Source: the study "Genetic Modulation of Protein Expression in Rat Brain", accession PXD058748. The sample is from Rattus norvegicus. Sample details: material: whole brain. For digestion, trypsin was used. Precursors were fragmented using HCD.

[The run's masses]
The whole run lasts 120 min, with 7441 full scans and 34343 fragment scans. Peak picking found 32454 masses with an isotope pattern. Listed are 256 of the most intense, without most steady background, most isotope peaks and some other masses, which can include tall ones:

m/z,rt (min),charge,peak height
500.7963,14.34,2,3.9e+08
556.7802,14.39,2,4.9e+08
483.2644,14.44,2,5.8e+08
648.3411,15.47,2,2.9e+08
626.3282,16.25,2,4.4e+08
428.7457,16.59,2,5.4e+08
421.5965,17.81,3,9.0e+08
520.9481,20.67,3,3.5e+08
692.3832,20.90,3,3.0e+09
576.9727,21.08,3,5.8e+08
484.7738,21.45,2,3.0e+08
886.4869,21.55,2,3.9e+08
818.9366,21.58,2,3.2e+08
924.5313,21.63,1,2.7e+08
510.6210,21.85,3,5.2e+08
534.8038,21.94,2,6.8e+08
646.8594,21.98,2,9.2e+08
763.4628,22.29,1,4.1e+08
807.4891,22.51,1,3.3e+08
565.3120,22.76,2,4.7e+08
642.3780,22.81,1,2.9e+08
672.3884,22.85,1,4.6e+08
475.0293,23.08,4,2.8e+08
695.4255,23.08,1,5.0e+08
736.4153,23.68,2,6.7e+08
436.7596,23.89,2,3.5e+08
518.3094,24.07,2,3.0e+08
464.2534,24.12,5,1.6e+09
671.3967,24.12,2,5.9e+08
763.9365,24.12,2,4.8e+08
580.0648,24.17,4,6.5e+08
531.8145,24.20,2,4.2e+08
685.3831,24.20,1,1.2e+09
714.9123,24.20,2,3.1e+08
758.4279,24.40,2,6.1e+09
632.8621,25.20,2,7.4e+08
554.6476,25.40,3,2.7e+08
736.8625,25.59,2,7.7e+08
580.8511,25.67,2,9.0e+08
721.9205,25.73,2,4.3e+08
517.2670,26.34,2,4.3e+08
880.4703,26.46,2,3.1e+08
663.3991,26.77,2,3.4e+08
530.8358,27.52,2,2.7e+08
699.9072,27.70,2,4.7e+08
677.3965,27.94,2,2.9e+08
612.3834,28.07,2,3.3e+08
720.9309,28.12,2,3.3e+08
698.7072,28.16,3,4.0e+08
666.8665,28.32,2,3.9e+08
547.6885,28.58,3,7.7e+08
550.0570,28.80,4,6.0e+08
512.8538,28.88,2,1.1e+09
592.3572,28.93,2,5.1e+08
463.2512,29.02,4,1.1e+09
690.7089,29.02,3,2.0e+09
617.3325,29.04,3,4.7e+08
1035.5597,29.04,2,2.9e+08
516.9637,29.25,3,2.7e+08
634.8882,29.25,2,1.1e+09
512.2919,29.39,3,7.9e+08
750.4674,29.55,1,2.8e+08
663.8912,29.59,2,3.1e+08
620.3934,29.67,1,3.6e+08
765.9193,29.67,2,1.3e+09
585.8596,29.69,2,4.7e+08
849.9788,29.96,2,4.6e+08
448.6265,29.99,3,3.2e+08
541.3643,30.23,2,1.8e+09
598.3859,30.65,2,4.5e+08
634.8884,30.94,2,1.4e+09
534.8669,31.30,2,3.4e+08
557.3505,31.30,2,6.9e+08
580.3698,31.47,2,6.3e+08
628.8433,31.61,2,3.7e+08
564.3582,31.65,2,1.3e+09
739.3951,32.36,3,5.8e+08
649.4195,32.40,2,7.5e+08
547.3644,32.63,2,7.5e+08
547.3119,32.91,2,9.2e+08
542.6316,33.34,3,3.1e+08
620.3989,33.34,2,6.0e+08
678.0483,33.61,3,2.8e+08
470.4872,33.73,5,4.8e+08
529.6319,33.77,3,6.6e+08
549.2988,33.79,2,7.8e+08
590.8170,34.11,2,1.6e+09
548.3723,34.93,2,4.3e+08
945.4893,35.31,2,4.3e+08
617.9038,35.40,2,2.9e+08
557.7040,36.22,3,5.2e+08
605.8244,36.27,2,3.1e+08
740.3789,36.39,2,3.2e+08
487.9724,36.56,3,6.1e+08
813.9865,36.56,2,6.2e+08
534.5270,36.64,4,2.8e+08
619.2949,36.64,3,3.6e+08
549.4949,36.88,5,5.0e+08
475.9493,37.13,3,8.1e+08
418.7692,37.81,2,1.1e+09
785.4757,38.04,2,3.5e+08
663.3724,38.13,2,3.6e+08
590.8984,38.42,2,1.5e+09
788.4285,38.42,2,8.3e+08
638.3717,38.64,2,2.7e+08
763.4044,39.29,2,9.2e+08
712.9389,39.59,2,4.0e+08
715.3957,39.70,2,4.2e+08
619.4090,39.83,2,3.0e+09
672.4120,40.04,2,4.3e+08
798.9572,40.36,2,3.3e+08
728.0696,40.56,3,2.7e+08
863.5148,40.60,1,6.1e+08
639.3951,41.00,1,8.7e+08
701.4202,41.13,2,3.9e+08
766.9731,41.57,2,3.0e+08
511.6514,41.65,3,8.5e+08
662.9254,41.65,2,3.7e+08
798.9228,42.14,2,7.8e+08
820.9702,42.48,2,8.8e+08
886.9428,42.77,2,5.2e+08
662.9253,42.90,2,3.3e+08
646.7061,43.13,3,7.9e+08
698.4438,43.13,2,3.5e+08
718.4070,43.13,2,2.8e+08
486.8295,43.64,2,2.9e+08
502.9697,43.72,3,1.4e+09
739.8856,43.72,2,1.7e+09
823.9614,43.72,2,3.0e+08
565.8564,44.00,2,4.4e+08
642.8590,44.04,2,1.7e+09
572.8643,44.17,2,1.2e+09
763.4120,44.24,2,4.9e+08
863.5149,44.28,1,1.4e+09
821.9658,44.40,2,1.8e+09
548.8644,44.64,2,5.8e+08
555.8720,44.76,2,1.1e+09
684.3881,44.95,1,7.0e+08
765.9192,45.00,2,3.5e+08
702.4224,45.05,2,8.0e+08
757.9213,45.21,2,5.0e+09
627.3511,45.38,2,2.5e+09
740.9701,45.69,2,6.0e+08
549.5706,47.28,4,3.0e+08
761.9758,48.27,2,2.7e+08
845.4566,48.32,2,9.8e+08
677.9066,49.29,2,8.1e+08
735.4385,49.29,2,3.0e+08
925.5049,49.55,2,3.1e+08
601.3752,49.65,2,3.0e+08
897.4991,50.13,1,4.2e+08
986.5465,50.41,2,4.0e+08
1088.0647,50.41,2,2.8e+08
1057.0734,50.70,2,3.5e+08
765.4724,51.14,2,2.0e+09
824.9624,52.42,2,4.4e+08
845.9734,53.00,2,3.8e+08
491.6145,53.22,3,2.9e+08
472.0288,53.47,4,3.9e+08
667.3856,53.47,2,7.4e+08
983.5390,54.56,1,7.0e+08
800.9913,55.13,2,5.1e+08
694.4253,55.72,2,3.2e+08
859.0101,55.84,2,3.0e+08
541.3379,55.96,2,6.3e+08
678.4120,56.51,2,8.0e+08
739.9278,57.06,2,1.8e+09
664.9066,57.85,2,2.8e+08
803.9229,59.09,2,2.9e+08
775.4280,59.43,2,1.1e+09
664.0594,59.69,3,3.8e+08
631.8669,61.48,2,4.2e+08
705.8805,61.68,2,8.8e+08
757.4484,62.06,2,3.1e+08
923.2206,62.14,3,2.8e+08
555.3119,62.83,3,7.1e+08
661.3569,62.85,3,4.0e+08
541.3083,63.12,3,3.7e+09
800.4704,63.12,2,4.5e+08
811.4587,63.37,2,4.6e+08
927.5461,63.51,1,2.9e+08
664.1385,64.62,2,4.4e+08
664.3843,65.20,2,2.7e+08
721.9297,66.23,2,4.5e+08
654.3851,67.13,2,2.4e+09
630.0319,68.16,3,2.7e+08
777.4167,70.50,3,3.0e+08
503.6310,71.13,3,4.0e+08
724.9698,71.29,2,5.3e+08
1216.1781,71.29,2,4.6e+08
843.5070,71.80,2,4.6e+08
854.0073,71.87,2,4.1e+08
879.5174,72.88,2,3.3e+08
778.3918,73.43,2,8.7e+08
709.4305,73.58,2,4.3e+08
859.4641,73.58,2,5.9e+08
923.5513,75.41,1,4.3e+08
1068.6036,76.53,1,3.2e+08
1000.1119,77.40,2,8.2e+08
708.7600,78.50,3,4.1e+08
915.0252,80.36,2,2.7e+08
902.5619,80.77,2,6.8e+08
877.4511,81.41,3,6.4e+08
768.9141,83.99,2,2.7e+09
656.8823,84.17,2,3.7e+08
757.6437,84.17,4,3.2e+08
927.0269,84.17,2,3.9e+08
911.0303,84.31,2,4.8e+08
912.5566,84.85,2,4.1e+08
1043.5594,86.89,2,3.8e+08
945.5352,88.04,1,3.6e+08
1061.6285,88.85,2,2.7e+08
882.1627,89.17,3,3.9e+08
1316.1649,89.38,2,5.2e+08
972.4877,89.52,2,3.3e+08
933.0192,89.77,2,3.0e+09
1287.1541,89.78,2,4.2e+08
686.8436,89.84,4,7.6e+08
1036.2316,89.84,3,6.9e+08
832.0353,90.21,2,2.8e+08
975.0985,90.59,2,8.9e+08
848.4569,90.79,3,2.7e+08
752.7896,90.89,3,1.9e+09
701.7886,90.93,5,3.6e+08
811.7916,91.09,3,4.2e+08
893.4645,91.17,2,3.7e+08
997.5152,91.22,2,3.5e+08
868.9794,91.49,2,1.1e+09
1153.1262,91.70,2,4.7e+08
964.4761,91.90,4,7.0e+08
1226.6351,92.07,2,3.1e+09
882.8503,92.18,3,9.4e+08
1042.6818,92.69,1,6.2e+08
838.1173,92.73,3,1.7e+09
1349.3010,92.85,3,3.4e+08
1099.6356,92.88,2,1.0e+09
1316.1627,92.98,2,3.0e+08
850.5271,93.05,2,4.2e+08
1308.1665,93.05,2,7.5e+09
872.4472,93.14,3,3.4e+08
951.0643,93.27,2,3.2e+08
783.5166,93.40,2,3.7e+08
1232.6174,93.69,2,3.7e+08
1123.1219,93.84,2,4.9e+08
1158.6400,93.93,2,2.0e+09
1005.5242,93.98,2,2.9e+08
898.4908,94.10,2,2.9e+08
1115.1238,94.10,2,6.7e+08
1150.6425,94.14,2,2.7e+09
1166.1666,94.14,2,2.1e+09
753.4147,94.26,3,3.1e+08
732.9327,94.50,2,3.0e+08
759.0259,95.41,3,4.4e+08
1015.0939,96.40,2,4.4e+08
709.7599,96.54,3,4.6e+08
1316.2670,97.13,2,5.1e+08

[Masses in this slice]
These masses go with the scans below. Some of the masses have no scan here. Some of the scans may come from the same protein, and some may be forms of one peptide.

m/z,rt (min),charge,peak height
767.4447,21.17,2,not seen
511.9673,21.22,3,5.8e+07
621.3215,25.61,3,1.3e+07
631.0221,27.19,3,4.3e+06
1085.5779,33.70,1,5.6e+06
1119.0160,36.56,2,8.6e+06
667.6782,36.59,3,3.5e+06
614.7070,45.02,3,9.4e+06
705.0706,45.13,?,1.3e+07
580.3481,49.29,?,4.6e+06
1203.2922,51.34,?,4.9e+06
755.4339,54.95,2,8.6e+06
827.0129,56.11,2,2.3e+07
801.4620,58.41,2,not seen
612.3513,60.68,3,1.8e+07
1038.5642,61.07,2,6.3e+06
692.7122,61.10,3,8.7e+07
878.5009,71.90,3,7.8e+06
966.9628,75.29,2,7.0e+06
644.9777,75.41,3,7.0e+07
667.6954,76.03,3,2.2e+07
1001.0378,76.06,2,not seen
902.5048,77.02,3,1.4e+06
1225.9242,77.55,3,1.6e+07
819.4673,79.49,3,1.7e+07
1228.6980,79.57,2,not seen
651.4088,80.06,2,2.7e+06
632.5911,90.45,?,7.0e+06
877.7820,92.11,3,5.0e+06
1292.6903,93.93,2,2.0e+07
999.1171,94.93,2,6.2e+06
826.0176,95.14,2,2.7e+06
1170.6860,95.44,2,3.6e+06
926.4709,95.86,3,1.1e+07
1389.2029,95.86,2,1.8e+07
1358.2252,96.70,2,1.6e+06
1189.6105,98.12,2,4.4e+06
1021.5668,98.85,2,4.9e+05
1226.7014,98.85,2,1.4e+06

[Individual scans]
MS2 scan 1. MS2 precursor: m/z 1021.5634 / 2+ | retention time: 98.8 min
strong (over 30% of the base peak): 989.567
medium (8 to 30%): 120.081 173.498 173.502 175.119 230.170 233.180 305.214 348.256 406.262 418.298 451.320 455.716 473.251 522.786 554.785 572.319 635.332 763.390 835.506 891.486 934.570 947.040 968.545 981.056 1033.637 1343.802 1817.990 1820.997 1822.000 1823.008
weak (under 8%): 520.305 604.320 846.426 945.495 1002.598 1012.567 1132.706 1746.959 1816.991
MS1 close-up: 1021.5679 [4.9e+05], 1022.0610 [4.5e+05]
Peptide candidates: {"[+304.2071]-TNDQM[+15.9949]VVVYLASLIR": "confident, 99%"}
Source protein: Proteasome 26S subunit, non-ATPase 7 (Psmd7, D4AEH3)
Peak annotations:
989.567  prec-CH4SO 2+
1343.802  y12-CH4SO
635.332  b3
175.119  y1
305.214  cleaved tag
406.262  b1
1033.637  y9
934.570  y8
763.390  b4
835.506  y7
1012.567  prec-H2O 2+
520.305  b2
846.426  b5-CH4SO
1132.706  y10
945.495  b6-CH4SO

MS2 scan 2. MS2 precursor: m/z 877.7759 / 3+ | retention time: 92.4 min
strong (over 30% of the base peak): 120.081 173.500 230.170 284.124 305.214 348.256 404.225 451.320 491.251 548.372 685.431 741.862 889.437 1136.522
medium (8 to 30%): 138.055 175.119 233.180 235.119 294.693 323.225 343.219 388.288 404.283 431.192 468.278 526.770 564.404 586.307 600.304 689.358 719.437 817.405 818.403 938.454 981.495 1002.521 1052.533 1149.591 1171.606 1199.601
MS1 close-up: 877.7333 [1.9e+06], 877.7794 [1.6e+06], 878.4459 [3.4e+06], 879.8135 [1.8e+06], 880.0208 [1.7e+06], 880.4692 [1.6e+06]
Peptide candidates: {"[+304.2071]-REFEDAFPADFIAEGIDQTR": "fairly confident, 90%"}
Source protein: Isoleucine--tRNA ligase, cytoplasmic (Iars1, F1LS86)
Peak annotations:
120.081  immonium F
491.251  b5 2+
741.862  b10 2+
305.214  cleaved tag
889.437  y8
404.225  y3
284.124  internal PAD
689.358  y6
526.770  b6 2+
981.495  b5
175.119  y1
600.304  b7 2+
818.403  y7
1199.601  b7
1149.591  y10
1171.606  a7
1002.521  y9
431.192  internal DAFP
1052.533  b6

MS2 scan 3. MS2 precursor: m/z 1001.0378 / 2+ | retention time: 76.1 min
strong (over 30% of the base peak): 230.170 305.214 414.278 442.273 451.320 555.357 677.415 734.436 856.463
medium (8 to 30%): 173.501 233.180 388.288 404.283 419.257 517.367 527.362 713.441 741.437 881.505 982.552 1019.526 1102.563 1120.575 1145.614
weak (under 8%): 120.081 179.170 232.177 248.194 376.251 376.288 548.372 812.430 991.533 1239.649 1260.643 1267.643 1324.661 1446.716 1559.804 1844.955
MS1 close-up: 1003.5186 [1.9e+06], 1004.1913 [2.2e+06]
Peptide candidates: {"[+304.2071]-HLWDYTFGPEK[+304.2071]": "confident, 99%"}
Source protein: Actin-related protein 2 (Actr2, Q5M7U6)
Peak annotations:
442.273  b1
451.320  y1
734.436  y4
555.357  b2
856.463  b4
305.214  cleaved tag
414.278  a1
677.415  y3
881.505  y5
741.437  b3
713.441  a3
1145.614  y7
1102.563  b6-H2O
982.552  y6
527.362  a2
1120.575  b6
1019.526  b5
1446.716  y9
1260.643  y8
1267.643  b7
1559.804  y10
1239.649  a7
991.533  a5
1324.661  b8
120.081  immonium F

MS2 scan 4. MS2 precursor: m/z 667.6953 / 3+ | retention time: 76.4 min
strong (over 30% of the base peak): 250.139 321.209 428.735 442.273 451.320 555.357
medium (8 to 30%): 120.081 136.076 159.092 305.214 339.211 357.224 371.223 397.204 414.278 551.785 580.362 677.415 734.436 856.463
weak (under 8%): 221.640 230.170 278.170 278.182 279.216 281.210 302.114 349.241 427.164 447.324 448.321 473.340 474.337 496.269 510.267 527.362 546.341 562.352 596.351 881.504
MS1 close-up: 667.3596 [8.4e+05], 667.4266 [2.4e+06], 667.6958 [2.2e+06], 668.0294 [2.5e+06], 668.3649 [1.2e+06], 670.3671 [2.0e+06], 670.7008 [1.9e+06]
The same neutral mass as scan 3, at another charge and at about the same time. The peaks in common include scan 3's b1, b2, b4, y1, y3, y4 and y5.
Peptide candidates: {"[+304.2071]-HLWDYTFGPEK[+304.2071]": "confident, 99%"}
Source protein: Actin-related protein 2 (Actr2, Q5M7U6)
Peak annotations:
428.735  b4 2+
442.273  b1
555.357  b2
451.320  y1
371.223  b3 2+
159.092  immonium W
734.436  y4
339.211  y3 2+
677.415  y3
580.362  y2
856.463  b4
551.785  b6-H2O 2+
136.076  immonium Y
120.081  immonium F
414.278  a1
305.214  cleaved tag
510.267  b5 2+
278.182  b2 2+
562.352  y2-H2O
881.504  y5
527.362  a2
302.114  internal WD
221.640  b1 2+

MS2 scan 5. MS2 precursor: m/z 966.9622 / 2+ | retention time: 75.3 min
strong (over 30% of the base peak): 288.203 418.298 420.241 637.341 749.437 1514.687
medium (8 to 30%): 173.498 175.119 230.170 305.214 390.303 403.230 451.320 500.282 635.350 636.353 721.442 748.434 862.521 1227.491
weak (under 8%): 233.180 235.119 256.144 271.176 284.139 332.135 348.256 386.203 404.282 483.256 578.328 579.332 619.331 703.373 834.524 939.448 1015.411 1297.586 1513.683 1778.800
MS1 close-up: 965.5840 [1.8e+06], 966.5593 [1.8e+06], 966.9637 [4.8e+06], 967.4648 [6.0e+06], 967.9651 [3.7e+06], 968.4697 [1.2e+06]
Peptide candidates: {"[+304.2071]-DPWYEWDHPDLR": "confident, 99%"}
Source protein: NADH dehydrogenase [ubiquinone] 1 beta subcomplex subunit 8, mitochondrial (Ndufb8, B2RYS8)
Peak annotations:
288.203  y2
420.241  b1
637.341  y5
305.214  cleaved tag
175.119  y1
500.282  y4
403.230  y3
284.139  internal PW
235.119  internal HP
1513.683  y11
483.256  y4-NH3
386.203  y3-NH3
271.176  y2-NH3
703.373  b3
619.331  y5-H2O
256.144  internal PW-CO

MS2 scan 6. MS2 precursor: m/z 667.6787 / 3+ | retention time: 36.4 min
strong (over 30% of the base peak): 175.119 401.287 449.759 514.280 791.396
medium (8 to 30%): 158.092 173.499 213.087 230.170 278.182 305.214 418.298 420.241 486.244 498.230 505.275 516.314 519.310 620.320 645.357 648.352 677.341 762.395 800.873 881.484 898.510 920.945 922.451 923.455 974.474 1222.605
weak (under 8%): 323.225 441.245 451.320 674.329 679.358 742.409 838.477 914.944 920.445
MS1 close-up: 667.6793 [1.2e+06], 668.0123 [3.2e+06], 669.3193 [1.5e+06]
Peptide candidates: {"[+304.2071]-DVENPDEPREDLLR": "confident, 99%"}
Source protein: RAB3 GTPase activating non-catalytic protein subunit 2 (Rab3gap2, F1LMT8)
Peak annotations:
449.759  y7 2+
175.119  y1
401.287  y3
514.280  y8 2+
791.396  y13 2+
420.241  b1
648.352  b3
677.341  y11 2+
762.395  b4
881.484  y7-NH3
800.873  b11 2+
519.310  b2
620.320  y10 2+
498.230  internal DEPR
158.092  y1-NH3
898.510  y7
305.214  cleaved tag
974.474  b6
516.314  y4
645.357  y5
213.087  internal PD
1222.605  y10-NH3
505.275  y8-H2O 2+
441.245  y7-NH3 2+

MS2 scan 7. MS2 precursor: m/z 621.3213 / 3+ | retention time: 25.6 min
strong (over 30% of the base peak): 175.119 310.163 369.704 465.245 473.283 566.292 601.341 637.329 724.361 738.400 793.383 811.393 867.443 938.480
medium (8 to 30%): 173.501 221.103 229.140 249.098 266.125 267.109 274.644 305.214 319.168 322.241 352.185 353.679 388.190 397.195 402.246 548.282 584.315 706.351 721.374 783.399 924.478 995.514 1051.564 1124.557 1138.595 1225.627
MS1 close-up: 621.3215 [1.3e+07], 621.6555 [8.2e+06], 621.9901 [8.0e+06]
Peptide candidates: {"[+304.2071]-C[+57.0215]TASSLAEHQANLR": "confident, 99%"}
Source protein: Ras/Rap GTPase-activating protein SynGAP (Syngap1, Q9QUH6)
Peak annotations:
601.341  y5
738.400  y6
473.283  y4
811.393  b5
566.292  b2
793.383  b5-H2O
938.480  y8
175.119  y1
637.329  b3
465.245  b1
867.443  y7
369.704  y6 2+
724.361  b4
249.098  internal EH-H2O
706.351  b4-H2O
266.125  internal HQ
584.315  y5-NH3
548.282  b2-H2O
402.246  y3
1124.557  b8
1225.627  y11
1051.564  y9
267.109  internal EH
1138.595  y10
995.514  b7
924.478  b6
783.399  a5
721.374  y6-NH3
305.214  cleaved tag

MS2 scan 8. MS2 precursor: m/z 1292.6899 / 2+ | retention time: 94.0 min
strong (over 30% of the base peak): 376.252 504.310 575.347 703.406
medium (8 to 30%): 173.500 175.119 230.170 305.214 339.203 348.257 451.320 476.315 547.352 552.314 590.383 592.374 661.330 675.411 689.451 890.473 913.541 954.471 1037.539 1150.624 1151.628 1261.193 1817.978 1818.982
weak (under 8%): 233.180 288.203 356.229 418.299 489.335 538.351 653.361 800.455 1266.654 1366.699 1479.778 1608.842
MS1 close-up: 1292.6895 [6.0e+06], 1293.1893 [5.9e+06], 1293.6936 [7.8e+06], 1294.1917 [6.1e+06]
Peptide candidates: {"[+304.2071]-AQAQPIQLTDLFPGM[+15.9949]TYTLR": "confident, 98%"}
Source protein: Neurofascin (Nfasc, P97685)
Peak annotations:
703.406  b4
376.252  b1
575.347  b3
504.310  b2
305.214  cleaved tag
890.473  y8-CH4SO
675.411  a4
1151.628  y10-CH4SO 13C
1150.624  y10-CH4SO
348.257  a1
552.314  y4
175.119  y1
547.352  a3
476.315  a2
339.203  internal QPI
954.471  y8
913.541  b6
1037.539  y9-CH4SO
1817.978  y16-CH4SO
1366.699  y12-CH4SO
653.361  y5
800.455  b5
288.203  y2
1479.778  y13-CH4SO

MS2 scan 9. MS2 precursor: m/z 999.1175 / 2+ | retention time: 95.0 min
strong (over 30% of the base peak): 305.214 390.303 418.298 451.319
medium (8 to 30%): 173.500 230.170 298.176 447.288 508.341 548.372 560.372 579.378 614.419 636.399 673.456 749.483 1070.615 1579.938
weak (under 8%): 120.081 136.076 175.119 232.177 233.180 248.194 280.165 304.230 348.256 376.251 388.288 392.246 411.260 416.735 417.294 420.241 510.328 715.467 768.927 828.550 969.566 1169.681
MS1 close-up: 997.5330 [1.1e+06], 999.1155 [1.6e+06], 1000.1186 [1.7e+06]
Peptide candidates: {"[+304.2071]-IPVTIVTGYLGAGK[+304.2071]": "confident, 99%"}
Source protein: Zinc-regulated GTPase metalloprotein activator 1 (Zng1, Q99MB4)
Peak annotations:
418.298  b1
390.303  a1
305.214  cleaved tag
451.319  y1
636.399  y4
508.341  y2
749.483  y5
579.378  y3
298.176  internal PVT
614.419  b3
1070.615  y8
1579.938  y13
969.566  y7
1169.681  y9
280.165  internal PVT-H2O
411.260  internal PVTI
715.467  b4
828.550  b5
136.076  immonium Y
510.328  internal PVTIV

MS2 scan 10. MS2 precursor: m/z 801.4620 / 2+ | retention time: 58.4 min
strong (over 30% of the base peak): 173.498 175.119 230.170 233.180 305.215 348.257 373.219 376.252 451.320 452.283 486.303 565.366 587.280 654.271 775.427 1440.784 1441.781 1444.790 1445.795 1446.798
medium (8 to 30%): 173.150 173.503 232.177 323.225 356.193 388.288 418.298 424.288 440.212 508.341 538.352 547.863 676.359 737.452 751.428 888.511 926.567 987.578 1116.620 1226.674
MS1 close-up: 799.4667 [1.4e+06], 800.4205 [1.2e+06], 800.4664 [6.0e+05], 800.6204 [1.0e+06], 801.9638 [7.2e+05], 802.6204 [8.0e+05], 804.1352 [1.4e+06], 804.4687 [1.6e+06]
Peptide candidates: {"[+304.2071]-ANGEVIVEIPTR": "confident, 99%"}
Source protein: Neuroendocrine convertase 1 (Pcsk1, P28840)
Peak annotations:
305.215  cleaved tag
486.303  y4
348.257  a1
175.119  y1
373.219  y3
376.252  b1
775.427  b5
356.193  y3-NH3
676.359  b4
1226.674  y11
1116.620  b8
888.511  b6
926.567  y8
987.578  b7

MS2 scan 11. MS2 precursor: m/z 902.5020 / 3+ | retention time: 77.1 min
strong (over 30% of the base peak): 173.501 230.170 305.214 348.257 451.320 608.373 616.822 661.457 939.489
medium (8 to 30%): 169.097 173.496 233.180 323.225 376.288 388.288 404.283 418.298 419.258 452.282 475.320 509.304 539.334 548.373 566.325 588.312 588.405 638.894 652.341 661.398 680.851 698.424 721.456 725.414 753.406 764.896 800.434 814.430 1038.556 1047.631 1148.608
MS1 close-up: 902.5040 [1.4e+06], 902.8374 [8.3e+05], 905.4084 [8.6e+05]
Peptide candidates: {"[+304.2071]-VWAYDVHGAGPAVSSSGVPIK[+304.2071]": "confident, 98%"}
Source protein: Adenine nucleotide translocase lysine methyltransferase (Antkmt, A6HD52)
Peak annotations:
661.457  y3
451.320  y1
939.489  b5
305.214  cleaved tag
616.822  b8 2+
404.283  b1
680.851  b10 2+
1038.556  b6
588.312  b7 2+
652.341  b9 2+
169.097  internal PA
661.398  b3
376.288  a1
814.430  b13 2+
764.896  b12 2+

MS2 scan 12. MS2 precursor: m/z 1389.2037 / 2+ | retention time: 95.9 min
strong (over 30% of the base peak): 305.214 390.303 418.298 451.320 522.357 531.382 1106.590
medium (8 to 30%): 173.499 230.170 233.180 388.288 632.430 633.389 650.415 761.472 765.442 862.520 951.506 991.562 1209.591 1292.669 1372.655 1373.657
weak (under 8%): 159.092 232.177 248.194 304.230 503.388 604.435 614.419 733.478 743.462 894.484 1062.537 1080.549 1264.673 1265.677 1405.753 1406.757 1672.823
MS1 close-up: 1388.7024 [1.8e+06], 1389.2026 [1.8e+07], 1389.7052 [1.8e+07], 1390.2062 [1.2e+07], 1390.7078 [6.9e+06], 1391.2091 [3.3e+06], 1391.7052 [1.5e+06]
Peptide candidates: {"[+304.2071]-LLTETEDWLYEEGEDQAK[+304.2071]": "confident, 99%"}
Source protein: Heat shock protein 105 kDa (Hsph1, Q66HA8)
Peak annotations:
418.298  b1
451.320  y1
531.382  b2
305.214  cleaved tag
390.303  a1
1106.590  b7
522.357  y2
650.415  y3
761.472  b4
632.430  b3
951.506  y6
765.442  y4
633.389  y3-NH3
862.520  b5
1209.591  y8
1292.669  b8
991.562  b6
1373.657  y9 13C
1372.655  y9
1080.549  y7
1406.757  b9 13C
1405.753  b9
1265.677  a8 13C
1264.673  a8
614.419  b3-H2O
159.092  immonium W
503.388  a2
743.462  b4-H2O
733.478  a4
604.435  a3
1062.537  y7-H2O
894.484  y5

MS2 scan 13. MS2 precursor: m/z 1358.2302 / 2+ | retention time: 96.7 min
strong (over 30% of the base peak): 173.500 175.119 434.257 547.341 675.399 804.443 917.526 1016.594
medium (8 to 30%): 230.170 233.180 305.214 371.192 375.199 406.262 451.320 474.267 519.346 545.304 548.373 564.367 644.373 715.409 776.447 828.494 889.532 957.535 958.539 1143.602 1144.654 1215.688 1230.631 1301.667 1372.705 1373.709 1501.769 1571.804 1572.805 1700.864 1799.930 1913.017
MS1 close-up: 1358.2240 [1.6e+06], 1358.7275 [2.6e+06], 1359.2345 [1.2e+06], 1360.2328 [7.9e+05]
Peptide candidates: {"[+304.2071]-ELQELVQAQAASGEELAVAVAER": "confident, 99%"}
Source protein: Retinaldehyde-binding protein 1 (Rlbp1, A6JC48)
Peak annotations:
434.257  b1
804.443  b4
917.526  b5
547.341  b2
675.399  b3
1016.594  b6
175.119  y1
545.304  y5
1144.654  b7
305.214  cleaved tag
1572.805  y16 13C
375.199  y3
1373.709  y14 13C
644.373  y6
1301.667  y13
1230.631  y12
474.267  y4
519.346  a2
1372.705  y14
828.494  y8
406.262  a1
1143.602  y11
776.447  a4
1215.688  b8
1571.804  y16
957.535  y9
371.192  internal LQE
715.409  y7
889.532  a5

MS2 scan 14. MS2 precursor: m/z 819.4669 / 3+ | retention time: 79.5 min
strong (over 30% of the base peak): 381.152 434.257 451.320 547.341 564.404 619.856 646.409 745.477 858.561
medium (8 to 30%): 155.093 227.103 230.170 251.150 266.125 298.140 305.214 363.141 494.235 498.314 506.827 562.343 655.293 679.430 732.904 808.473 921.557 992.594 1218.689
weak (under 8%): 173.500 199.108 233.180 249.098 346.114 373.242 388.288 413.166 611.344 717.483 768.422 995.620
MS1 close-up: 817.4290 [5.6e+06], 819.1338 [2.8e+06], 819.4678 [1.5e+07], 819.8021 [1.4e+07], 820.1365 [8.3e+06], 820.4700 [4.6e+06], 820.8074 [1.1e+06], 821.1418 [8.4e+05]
Peptide candidates: {"[+304.2071]-EIVVIHQDPEALEDIK[+304.2071]": "confident, 99%"}
Source protein: Isoleucine--tRNA ligase, cytoplasmic (Iars1, F1LS86)
Peak annotations:
745.477  b4
646.409  b3
858.561  b5
451.320  y1
619.856  b8 2+
564.404  y2
547.341  b2
434.257  b1
381.152  internal HQD
679.430  y3
808.473  y4
298.140  internal PEA
1218.689  y8
266.125  internal HQ
498.314  b6 2+
921.557  y5
562.343  b7 2+
992.594  y6
227.103  internal PE
305.214  cleaved tag
732.904  b10 2+
251.150  internal IH
494.235  internal IHQD
655.293  internal PEALED
768.422  b11 2+
717.483  a4
995.620  b6
199.108  internal PE-CO
611.344  b8-NH3 2+
413.166  internal DPEA

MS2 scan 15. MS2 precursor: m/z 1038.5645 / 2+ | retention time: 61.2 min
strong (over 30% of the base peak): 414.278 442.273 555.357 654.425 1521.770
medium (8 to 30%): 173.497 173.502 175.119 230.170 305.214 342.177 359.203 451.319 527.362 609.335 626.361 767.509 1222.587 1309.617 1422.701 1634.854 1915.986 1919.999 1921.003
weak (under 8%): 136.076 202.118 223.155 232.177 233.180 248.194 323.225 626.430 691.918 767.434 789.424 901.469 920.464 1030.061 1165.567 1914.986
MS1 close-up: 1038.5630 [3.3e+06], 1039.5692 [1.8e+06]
Peptide candidates: {"[+304.2071]-HIVLSGGSTMYPGLPSR": "confident, 99%"}
Source protein: Actin-related protein 2 (Actr2, Q5M7U6)
Peak annotations:
442.273  b1
555.357  b2
414.278  a1
654.425  b3
1521.770  y15
305.214  cleaved tag
1309.617  y13
626.361  y6
1422.701  y14
1634.854  y16
359.203  y3
342.177  y3-NH3
527.362  a2
609.335  y6-NH3
175.119  y1
1222.587  y12
767.509  b4
626.430  a3
136.076  immonium Y
920.464  y8
1165.567  y11
789.424  y7

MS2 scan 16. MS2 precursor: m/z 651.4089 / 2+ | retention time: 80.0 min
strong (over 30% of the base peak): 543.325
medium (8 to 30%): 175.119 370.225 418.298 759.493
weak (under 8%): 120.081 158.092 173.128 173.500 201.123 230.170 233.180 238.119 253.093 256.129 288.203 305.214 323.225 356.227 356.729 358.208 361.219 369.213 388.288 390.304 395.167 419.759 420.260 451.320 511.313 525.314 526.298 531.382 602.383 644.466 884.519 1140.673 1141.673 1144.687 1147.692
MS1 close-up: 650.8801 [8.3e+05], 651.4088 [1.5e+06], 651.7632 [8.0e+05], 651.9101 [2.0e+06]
Peptide candidates: {"[+304.2071]-LLIDPASIR": "confident, 99%"}
Source protein: Isoleucine--tRNA ligase, cytoplasmic (Iars1, F1LS86)
Peak annotations:
543.325  y5
759.493  b4
418.298  b1
175.119  y1
531.382  b2
526.298  y5-NH3
305.214  cleaved tag
644.466  b3
390.304  a1
256.129  internal PAS
525.314  y5-H2O
358.208  y3-NH3
173.128  internal SI-CO
238.119  internal PAS-H2O
201.123  internal SI
158.092  y1-NH3
884.519  y8
369.213  internal PASI
288.203  y2

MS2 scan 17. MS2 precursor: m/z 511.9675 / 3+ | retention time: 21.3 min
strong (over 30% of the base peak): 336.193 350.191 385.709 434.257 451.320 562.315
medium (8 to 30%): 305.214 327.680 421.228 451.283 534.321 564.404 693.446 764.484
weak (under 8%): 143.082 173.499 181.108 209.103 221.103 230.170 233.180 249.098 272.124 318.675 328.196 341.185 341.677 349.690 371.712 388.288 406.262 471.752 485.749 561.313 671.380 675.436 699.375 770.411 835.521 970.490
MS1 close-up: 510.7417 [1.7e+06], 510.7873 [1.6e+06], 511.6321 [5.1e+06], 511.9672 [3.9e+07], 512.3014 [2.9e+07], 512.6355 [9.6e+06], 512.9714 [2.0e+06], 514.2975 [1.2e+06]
Peptide candidates: {"[+304.2071]-EQHAAELK[+304.2071]": "confident, 99%"}
Source protein: GRIP1 associated protein 1 (Gripap1, A0A8I6ARM9)
Peak annotations:
562.315  b2
350.191  b3 2+
434.257  b1
451.320  y1
385.709  b4 2+
564.404  y2
764.484  y4
421.228  b5 2+
534.321  a2
693.446  y3
305.214  cleaved tag
835.521  y5
485.749  b6 2+
699.375  b3
341.677  b3-NH3 2+
209.103  internal HA
675.436  y3-H2O
406.262  a1
671.380  a3
341.185  b3-H2O 2+
143.082  internal AA
770.411  b4
181.108  internal HA-CO
272.124  internal AAE
970.490  b6

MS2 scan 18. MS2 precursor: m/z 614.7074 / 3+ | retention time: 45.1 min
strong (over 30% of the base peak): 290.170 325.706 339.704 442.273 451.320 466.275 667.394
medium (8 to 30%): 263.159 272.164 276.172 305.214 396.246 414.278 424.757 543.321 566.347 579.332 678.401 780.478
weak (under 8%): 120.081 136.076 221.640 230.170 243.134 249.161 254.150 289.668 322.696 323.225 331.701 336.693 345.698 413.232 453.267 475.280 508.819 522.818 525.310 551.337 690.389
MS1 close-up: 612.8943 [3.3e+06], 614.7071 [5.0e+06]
Peptide candidates: {"[+304.2071]-HHVLGTIITDK[+304.2071]": "confident, 99%"}
Source protein: Nodal modulator 1 (Nomo1, D3ZSA9)
Peak annotations:
290.170  b2 2+
442.273  b1
339.704  b3 2+
466.275  b6-H2O 2+
667.394  y3
451.320  y1
579.332  b2
780.478  y4
396.246  b4 2+
424.757  b5 2+
414.278  a1
566.347  y2
305.214  cleaved tag
678.401  b3
475.280  b6 2+
221.640  b1 2+
551.337  a2
522.818  b7-H2O 2+

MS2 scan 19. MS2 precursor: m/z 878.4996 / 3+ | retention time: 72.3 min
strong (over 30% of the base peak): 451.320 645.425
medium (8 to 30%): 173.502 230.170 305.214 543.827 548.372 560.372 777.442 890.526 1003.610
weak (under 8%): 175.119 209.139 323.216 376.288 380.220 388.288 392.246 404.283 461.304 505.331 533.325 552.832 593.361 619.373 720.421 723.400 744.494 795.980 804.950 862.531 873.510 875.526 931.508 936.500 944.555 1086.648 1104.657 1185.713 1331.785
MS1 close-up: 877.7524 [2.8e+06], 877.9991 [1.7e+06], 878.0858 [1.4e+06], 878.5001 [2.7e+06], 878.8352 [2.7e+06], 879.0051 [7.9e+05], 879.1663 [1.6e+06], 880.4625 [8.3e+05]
Peptide candidates: {"[+304.2071]-SLNTGIITVQNYGSHVPPK[+304.2071]": "confident, 99%"}
Source protein: Disintegrin and metalloproteinase domain-containing protein 10 (Adam10, Q10743)
Peak annotations:
645.425  y3
451.320  y1
548.372  y2
777.442  b5
890.526  b6
1003.610  b7
305.214  cleaved tag
392.246  b1
1104.657  b8
619.373  b3
505.331  b2
1185.713  b9-H2O
744.494  y4
936.500  b15-H2O 2+
720.421  b4
1086.648  b8-H2O
862.531  a6
1331.785  b10
323.216  y3 2+

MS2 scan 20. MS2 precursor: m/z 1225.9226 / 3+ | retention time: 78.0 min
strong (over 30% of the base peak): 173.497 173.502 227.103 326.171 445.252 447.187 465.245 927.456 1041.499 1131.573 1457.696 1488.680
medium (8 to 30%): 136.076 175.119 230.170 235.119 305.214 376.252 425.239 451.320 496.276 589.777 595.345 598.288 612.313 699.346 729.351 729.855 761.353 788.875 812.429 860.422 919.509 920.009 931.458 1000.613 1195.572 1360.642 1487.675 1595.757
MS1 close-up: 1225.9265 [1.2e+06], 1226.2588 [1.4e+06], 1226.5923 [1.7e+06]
Peptide candidates: {"[+304.2071]-C[+57.0215]FSIDNPGYEPEVVAVHPGGDTVAVGGSDGNVR": "confident, 99%"}
Source protein: WD repeat-containing protein 1 (Wdr1, Q5RKI0)
Peak annotations:
445.252  y4
1457.696  y16
1041.499  b6
326.171  internal PEV
927.456  b5
227.103  internal EP
1131.573  y12
465.245  b1
1488.680  b10 13C
447.187  internal PGYE
761.353  y8
812.429  b4
699.346  b3
175.119  y1
425.239  internal PEVV
235.119  internal HP
1487.675  b10
788.875  y17-H2O 2+
496.276  internal PEVVA
729.855  y16 2+ 13C
1360.642  y15
612.313  b2
305.214  cleaved tag
931.458  y10
136.076  immonium Y
729.351  y16 2+
860.422  y9
1195.572  b8
595.345  internal PEVVAV

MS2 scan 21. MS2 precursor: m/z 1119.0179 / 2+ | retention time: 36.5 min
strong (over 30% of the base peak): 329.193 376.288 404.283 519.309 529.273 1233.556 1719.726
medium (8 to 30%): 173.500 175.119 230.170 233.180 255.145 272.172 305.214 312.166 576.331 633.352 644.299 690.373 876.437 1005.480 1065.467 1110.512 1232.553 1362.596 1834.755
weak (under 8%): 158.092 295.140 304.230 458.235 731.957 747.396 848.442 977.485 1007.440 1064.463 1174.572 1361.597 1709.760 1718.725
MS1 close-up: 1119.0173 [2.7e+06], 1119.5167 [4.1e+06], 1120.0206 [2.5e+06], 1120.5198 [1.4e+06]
Peptide candidates: {"[+304.2071]-VDGGGGEEPAGSFEDAEGPR": "confident, 99%"}
Source protein: Potassium/sodium hyperpolarization-activated cyclic nucleotide-gated channel 1 (Hcn1, Q9JKB0)
Peak annotations:
529.273  y5
329.193  y3
519.309  b2
404.283  b1
1233.556  y12 13C
376.288  a1
1005.480  b8
1232.553  y12
305.214  cleaved tag
312.166  y3-NH3
876.437  b7
644.299  y6
255.145  y2-NH3
175.119  y1
272.172  y2
1110.512  prec-NH3 2+
1065.467  y10 13C
576.331  b3
690.373  b5
633.352  b4
458.235  y4
1064.463  y10
977.485  a8
747.396  b6
848.442  a7
1007.440  y9
1361.597  y13
158.092  y1-NH3
1718.725  y18

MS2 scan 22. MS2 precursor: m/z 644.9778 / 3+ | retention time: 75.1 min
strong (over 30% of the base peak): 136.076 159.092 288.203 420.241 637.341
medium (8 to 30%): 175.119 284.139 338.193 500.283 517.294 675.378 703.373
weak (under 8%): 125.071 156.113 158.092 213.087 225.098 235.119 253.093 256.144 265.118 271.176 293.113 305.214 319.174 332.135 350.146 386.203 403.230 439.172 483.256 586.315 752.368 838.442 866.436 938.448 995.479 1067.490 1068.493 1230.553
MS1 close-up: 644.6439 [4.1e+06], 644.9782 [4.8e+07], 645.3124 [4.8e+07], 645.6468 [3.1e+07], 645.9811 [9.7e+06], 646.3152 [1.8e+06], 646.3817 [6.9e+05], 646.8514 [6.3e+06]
Same neutral mass as scan 5, at another charge and at about the same time. Recurring here: scan 5's b1, b3, y1, y2, y3, y4 and y5.
Peptide candidates: {"[+304.2071]-DPWYEWDHPDLR": "confident, 99%"}
Source protein: NADH dehydrogenase [ubiquinone] 1 beta subcomplex subunit 8, mitochondrial (Ndufb8, B2RYS8)
Peak annotations:
288.203  y2
420.241  b1
159.092  immonium W
136.076  immonium Y
637.341  y5
703.373  b3
517.294  b2
500.283  y4
175.119  y1
675.378  a3
284.139  internal PW
256.144  internal PW-CO
938.448  y7
752.368  y6
995.479  b5
271.176  y2-NH3
866.436  b4
1068.493  y8 13C
403.230  y3
483.256  y4-NH3
253.093  internal DH
1067.490  y8
319.174  y5 2+
1230.553  y9
213.087  internal PD
265.118  internal YE-CO
305.214  cleaved tag
293.113  internal YE
158.092  y1-NH3
838.442  a4
439.172  internal WDH
386.203  y3-NH3
225.098  internal DH-CO
350.146  internal DHP
235.119  internal HP

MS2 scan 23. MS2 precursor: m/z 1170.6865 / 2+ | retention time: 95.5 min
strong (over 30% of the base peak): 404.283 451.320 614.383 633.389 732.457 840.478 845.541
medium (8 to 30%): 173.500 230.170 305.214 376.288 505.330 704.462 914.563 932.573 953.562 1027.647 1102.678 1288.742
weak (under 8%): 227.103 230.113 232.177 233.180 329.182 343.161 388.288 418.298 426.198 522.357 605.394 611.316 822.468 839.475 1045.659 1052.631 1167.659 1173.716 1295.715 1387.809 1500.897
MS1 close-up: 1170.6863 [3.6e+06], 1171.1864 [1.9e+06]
Peptide candidates: {"[+304.2071]-VTQVLSLGADVLPEYK[+304.2071]": "confident, 99%"}
Source protein: Voltage-gated inwardly rectifying potassium channel KCNH7 (Kcnh7, O54852) (or a close relative)
Peak annotations:
840.478  y4
404.283  b1
633.389  b3
732.457  b4
845.541  b5
451.320  y1
614.383  y2
305.214  cleaved tag
376.288  a1
505.330  b2
932.573  b6
953.562  y5
1288.742  b10
914.563  b6-H2O
704.462  a4
1027.647  b7-H2O
1102.678  b8
1295.715  y9
605.394  a3
1387.809  b11
1052.631  y6
1500.897  b12
1173.716  b9
1045.659  b7
329.182  internal TQV
227.103  internal PE
230.113  internal TQ
1167.659  y7
822.468  y4-H2O
343.161  internal GADV

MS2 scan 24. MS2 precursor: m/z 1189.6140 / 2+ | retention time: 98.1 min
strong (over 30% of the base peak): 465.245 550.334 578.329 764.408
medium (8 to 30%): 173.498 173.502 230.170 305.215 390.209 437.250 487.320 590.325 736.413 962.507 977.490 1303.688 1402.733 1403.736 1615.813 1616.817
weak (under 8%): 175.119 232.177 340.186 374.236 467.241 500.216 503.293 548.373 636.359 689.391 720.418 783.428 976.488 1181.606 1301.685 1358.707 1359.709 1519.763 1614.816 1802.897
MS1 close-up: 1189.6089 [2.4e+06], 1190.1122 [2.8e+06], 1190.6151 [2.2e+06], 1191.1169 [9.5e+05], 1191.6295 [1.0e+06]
Peptide candidates: {"[+304.2071]-C[+57.0215]IWPDTPLEC[+57.0215]IVSLGTGR": "confident, 99%"}
Source protein: Calcium-independent phospholipase A2-gamma (Pnpla8, D3ZRC4)
Peak annotations:
465.245  b1
578.329  b2
764.408  b3
550.334  a2
437.250  a1
736.413  a3
305.215  cleaved tag
1402.733  y13
390.209  y4
977.490  b5 13C
962.507  y9
590.325  y6
976.488  b5
1614.816  y15
1301.685  y12
175.119  y1
340.186  internal PLE
503.293  y5
689.391  y7
500.216  internal WPDT

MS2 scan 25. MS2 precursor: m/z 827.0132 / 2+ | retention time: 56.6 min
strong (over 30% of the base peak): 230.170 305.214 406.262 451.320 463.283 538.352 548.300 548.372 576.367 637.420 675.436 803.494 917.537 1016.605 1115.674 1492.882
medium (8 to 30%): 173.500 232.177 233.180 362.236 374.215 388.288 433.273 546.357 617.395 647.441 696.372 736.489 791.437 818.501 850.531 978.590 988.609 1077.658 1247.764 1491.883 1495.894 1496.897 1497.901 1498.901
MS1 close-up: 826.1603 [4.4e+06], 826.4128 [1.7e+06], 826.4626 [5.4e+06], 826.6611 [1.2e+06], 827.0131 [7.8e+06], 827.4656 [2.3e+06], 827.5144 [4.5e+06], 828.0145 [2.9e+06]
Peptide candidates: {"[+304.2071]-TGLVQNVVSK[+304.2071]": "confident, 99%"}
Source protein: Solute carrier family 22 member 23 (Slc22a23, Q9QZG1)
Peak annotations:
538.352  y2
576.367  b3
637.420  y3
675.436  b4
451.320  y1
917.537  b6
1016.605  b7
305.214  cleaved tag
803.494  b5
406.262  b1
463.283  b2
1115.674  b8
548.372  a3
850.531  y5
978.590  y6
736.489  y4
1077.658  y7
818.501  prec-NH3 2+
647.441  a4
988.609  a7
1247.764  y9

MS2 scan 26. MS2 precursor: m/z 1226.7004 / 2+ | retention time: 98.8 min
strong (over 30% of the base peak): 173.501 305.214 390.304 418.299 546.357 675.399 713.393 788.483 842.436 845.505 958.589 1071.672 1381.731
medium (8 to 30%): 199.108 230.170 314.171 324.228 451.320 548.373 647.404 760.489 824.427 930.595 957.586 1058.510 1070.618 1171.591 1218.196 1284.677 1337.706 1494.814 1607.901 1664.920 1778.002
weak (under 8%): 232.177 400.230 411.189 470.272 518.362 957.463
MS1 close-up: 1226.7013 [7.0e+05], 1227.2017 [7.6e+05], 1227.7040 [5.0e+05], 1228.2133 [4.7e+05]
Peptide candidates: {"[+304.2071]-LQELGLLPLLTDEGSVRPTP": "confident, 99%"}
Source protein: Single-strand selective monofunctional uracil-DNA glycosylase (Smug1, Q811Q1)
Peak annotations:
418.299  b1
958.589  b6
1381.731  y13
842.436  y8
675.399  b3
845.505  b5
1071.672  b7
390.304  a1
788.483  b4
305.214  cleaved tag
546.357  b2
713.393  y7
1664.920  y16
930.595  a6
1494.814  y14
647.404  a3
199.108  y2-H2O
760.489  a4
1778.002  y17
1171.591  y11
1607.901  y15
1218.196  prec-NH3 2+
1058.510  y10
1284.677  y12
324.228  internal LLP
314.171  y3
824.427  y8-H2O
518.362  a2
470.272  y4
400.230  internal GSVR
957.463  y9

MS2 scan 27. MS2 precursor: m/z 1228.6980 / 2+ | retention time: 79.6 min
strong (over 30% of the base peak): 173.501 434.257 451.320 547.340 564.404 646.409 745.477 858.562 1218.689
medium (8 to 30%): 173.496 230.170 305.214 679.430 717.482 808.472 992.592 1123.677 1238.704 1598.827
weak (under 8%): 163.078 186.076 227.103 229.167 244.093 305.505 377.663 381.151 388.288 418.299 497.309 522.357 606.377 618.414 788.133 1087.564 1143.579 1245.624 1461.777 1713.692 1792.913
Same neutral mass as scan 14, at another charge and at about the same time. Recurring here: that scan's b4, b5, y1, y2, y3, y4, y6 and y8.
Peptide candidates: {"[+304.2071]-EIVVIHQDPEALEDIK[+304.2071]": "confident, 99%"}
Source protein: Isoleucine--tRNA ligase, cytoplasmic (Iars1, F1LS86)
Peak annotations:
745.477  b4
646.409  b3
451.320  y1
564.404  y2
547.340  b2
858.562  b5
434.257  b1
1218.689  y8
305.214  cleaved tag
1238.704  b8
1598.827  y11
992.592  y6
808.472  y4
679.430  y3
1123.677  b7
717.482  a4
1461.777  y10
381.151  internal HQD
244.093  internal QD
618.414  a3
227.103  internal PE

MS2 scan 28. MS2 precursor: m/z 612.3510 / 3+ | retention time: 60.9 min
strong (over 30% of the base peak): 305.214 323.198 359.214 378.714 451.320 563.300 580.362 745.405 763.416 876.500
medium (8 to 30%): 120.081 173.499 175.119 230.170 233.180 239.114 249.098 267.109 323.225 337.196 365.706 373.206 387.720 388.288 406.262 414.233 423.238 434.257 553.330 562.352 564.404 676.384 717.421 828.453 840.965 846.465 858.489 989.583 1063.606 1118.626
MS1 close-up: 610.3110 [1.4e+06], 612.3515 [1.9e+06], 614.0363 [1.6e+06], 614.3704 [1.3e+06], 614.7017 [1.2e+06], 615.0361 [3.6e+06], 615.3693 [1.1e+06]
Peptide candidates: {"[+304.2071]-EEISLLEHEK[+304.2071]": "confident, 99%"}
Source protein: Coiled-coil domain containing 136 (Ccdc136, D4AAR7)
Peak annotations:
451.320  y1
763.416  b4
580.362  y2
359.214  y3 2+
563.300  b2
876.500  b5
745.405  b4-H2O
305.214  cleaved tag
676.384  b3
717.421  y3
267.109  internal EH
1118.626  b7
434.257  b1
989.583  b6
858.489  b5-H2O
846.465  y4
406.262  a1
249.098  internal EH-H2O
828.453  y4-H2O
239.114  internal EH-CO
562.352  y2-H2O

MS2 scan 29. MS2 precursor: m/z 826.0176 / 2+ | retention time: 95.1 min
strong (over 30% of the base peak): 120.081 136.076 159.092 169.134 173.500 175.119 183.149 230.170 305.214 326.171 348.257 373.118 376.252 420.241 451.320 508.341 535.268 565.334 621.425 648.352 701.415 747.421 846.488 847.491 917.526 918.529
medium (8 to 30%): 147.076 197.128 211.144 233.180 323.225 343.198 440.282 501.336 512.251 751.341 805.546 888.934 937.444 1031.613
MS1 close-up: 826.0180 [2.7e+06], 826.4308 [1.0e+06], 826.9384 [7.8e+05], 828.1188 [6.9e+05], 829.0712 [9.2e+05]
Peptide candidates: {"[+304.2071]-DDIVVAILGK[+304.2071]": "confident, 99%"}
Source protein: Voltage-gated inwardly rectifying potassium channel KCNH7 (Kcnh7, O54852)
Peak annotations:
305.214  cleaved tag
451.320  y1
535.268  b2
508.341  y2
747.421  b4
918.529  b6 13C
621.425  y3
917.526  b6
847.491  b5 13C
420.241  b1
846.488  b5
648.352  b3
805.546  y5

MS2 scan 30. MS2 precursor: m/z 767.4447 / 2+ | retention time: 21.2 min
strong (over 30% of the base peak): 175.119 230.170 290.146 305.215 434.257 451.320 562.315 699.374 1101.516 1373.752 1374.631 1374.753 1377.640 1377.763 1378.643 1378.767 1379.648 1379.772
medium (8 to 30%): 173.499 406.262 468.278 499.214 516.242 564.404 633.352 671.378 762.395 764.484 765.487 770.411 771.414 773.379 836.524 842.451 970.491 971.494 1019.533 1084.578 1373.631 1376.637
The same neutral mass as scan 17, in a different charge state and at about the same time. The peaks in common include scan 17's b1, b2, b3, b4, b6, y1, y2 and y4.
Peptide candidates: {"[+304.2071]-EQHAAELK[+304.2071]": "confident, 99%"}
Source protein: GRIP1 associated protein 1 (Gripap1, A0A8I6ARM9)
Peak annotations:
434.257  b1
451.320  y1
699.374  b3
305.215  cleaved tag
562.315  b2
770.411  b4
406.262  a1
564.404  y2
764.484  y4
970.491  b6
671.378  a3
Probable second peptide in the scan: [+304.2071]-EAQELGSPEDR (2+), giving y1 175.119, y2 290.146, y4 516.242, b3 633.352, b4 762.395, y7 773.379, b7 1019.533, y10 1101.516

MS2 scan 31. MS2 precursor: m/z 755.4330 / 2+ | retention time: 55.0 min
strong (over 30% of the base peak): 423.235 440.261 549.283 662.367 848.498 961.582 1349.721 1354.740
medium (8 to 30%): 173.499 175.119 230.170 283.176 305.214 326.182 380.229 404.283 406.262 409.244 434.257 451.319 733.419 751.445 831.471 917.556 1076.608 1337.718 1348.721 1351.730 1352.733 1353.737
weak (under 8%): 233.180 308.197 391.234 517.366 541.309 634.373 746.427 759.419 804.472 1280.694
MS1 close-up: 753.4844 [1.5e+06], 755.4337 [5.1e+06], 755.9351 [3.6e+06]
Peptide candidates: {"[+304.2071]-EDLPPLTPPAR": "confident, 99%"}
Source protein: Tankyrase 1 binding protein 1 (Tnks1bp1, D3ZF26)
Peak annotations:
961.582  y9
549.283  b2
848.498  y8
440.261  y4
662.367  b3
423.235  y4-NH3
175.119  y1
409.244  internal PPLT
434.257  b1
1076.608  y10
305.214  cleaved tag
751.445  y7
831.471  y8-NH3
326.182  y3-NH3
406.262  a1
308.197  internal LPP
541.309  y5
759.419  b4
634.373  a3
746.427  prec-H2O 2+

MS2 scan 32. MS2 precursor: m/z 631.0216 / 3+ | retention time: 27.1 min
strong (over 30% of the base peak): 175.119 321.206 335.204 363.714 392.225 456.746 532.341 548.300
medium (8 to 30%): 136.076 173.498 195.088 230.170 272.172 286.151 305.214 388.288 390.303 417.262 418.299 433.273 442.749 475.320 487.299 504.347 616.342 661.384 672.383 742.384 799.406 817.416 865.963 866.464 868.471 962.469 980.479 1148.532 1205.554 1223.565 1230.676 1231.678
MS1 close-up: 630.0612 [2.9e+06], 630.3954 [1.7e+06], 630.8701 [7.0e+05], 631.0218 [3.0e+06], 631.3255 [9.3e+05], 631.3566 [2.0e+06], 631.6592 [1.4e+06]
Peptide candidates: {"[+304.2071]-QDLPNADEK[+304.2071]PR": "confident, 99%"}
Source protein: Heat shock protein 105 kDa (Hsph1, Q66HA8)
Peak annotations:
175.119  y1
548.300  b2
305.214  cleaved tag
1231.678  y8 13C
1230.676  y8
417.262  y4 2+
661.384  b3
272.172  y2
672.383  y9 2+
433.273  b1

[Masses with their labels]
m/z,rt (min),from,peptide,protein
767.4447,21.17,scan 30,[+304.2071]-EQHAAELK[+304.2071],Gripap1
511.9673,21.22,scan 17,[+304.2071]-EQHAAELK[+304.2071],Gripap1
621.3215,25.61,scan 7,[+304.2071]-C[+57.0215]TASSLAEHQANLR,Syngap1
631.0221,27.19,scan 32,[+304.2071]-QDLPNADEK[+304.2071]PR,Hsph1
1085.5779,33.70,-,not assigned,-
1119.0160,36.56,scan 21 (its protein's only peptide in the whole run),[+304.2071]-VDGGGGEEPAGSFEDAEGPR,Hcn1 (rests on one peptide)
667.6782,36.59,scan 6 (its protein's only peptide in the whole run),[+304.2071]-DVENPDEPREDLLR,Rab3gap2 (rests on one peptide)
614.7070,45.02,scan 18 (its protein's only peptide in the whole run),[+304.2071]-HHVLGTIITDK[+304.2071],Nomo1 (rests on one peptide)
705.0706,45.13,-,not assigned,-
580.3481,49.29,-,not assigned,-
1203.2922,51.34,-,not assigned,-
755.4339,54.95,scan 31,[+304.2071]-EDLPPLTPPAR,Tnks1bp1
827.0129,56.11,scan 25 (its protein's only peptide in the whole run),[+304.2071]-TGLVQNVVSK[+304.2071],Slc22a23 (rests on one peptide)
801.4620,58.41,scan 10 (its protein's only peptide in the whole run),[+304.2071]-ANGEVIVEIPTR,Pcsk1 (rests on one peptide)
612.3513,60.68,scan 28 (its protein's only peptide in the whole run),[+304.2071]-EEISLLEHEK[+304.2071],Ccdc136 (rests on one peptide)
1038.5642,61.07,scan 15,[+304.2071]-HIVLSGGSTMYPGLPSR,Actr2
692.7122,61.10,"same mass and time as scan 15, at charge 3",[+304.2071]-HIVLSGGSTMYPGLPSR,Actr2
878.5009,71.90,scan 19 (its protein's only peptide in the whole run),[+304.2071]-SLNTGIITVQNYGSHVPPK[+304.2071],Adam10 (rests on one peptide)
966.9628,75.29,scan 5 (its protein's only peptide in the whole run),[+304.2071]-DPWYEWDHPDLR,Ndufb8 (rests on one peptide)
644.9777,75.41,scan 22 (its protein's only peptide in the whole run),[+304.2071]-DPWYEWDHPDLR,Ndufb8 (rests on one peptide)
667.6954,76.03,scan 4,[+304.2071]-HLWDYTFGPEK[+304.2071],Actr2
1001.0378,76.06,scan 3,[+304.2071]-HLWDYTFGPEK[+304.2071],Actr2
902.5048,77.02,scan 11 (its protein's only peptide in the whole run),[+304.2071]-VWAYDVHGAGPAVSSSGVPIK[+304.2071],Antkmt (rests on one peptide)
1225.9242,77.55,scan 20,[+304.2071]-C[+57.0215]FSIDNPGYEPEVVAVHPGGDTVAVGGSDGNVR,Wdr1
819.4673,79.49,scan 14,[+304.2071]-EIVVIHQDPEALEDIK[+304.2071],Iars1
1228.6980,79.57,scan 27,[+304.2071]-EIVVIHQDPEALEDIK[+304.2071],Iars1
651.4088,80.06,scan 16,[+304.2071]-LLIDPASIR,Iars1
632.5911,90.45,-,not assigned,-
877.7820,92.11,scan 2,[+304.2071]-REFEDAFPADFIAEGIDQTR,Iars1
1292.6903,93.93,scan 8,[+304.2071]-AQAQPIQLTDLFPGM[+15.9949]TYTLR,Nfasc
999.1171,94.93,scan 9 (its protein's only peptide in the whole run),[+304.2071]-IPVTIVTGYLGAGK[+304.2071],Zng1 (rests on one peptide)
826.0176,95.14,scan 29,[+304.2071]-DDIVVAILGK[+304.2071],Kcnh7
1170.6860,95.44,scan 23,[+304.2071]-VTQVLSLGADVLPEYK[+304.2071],Kcnh7 (or a close relative)
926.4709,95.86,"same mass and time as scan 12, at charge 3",[+304.2071]-LLTETEDWLYEEGEDQAK[+304.2071],Hsph1
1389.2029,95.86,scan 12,[+304.2071]-LLTETEDWLYEEGEDQAK[+304.2071],Hsph1
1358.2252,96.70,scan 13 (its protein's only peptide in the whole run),[+304.2071]-ELQELVQAQAASGEELAVAVAER,Rlbp1 (rests on one peptide)
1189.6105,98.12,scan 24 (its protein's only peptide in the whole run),[+304.2071]-C[+57.0215]IWPDTPLEC[+57.0215]IVSLGTGR,Pnpla8 (rests on one peptide)
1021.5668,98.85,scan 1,[+304.2071]-TNDQM[+15.9949]VVVYLASLIR,Psmd7
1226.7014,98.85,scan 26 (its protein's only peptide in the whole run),[+304.2071]-LQELGLLPLLTDEGSVRPTP,Smug1 (rests on one peptide)

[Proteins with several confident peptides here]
- Scans 2, 14, 16 and 27: 3 peptides of Isoleucine--tRNA ligase, cytoplasmic (Iars1, F1LS86). These scans cover residues 546-565, 786-794 and 849-864 of its 1262 residues.
- Scans 3, 4 and 15: 2 peptides of Actin-related protein 2 (Actr2, Q5M7U6). These scans cover residues 87-97 and 300-316 of its 394 residues.
- Scans 12 and 32: 2 peptides of Heat shock protein 105 kDa (Hsph1, Q66HA8). These scans cover residues 186-196 and 669-686 of its 858 residues.
- Scans 23 and 29: 2 peptides of Voltage-gated inwardly rectifying potassium channel KCNH7 (Kcnh7, O54852). These scans cover residues 374-389 and 795-804 of its 1195 residues. 1 of the peptides could also come from a close relative.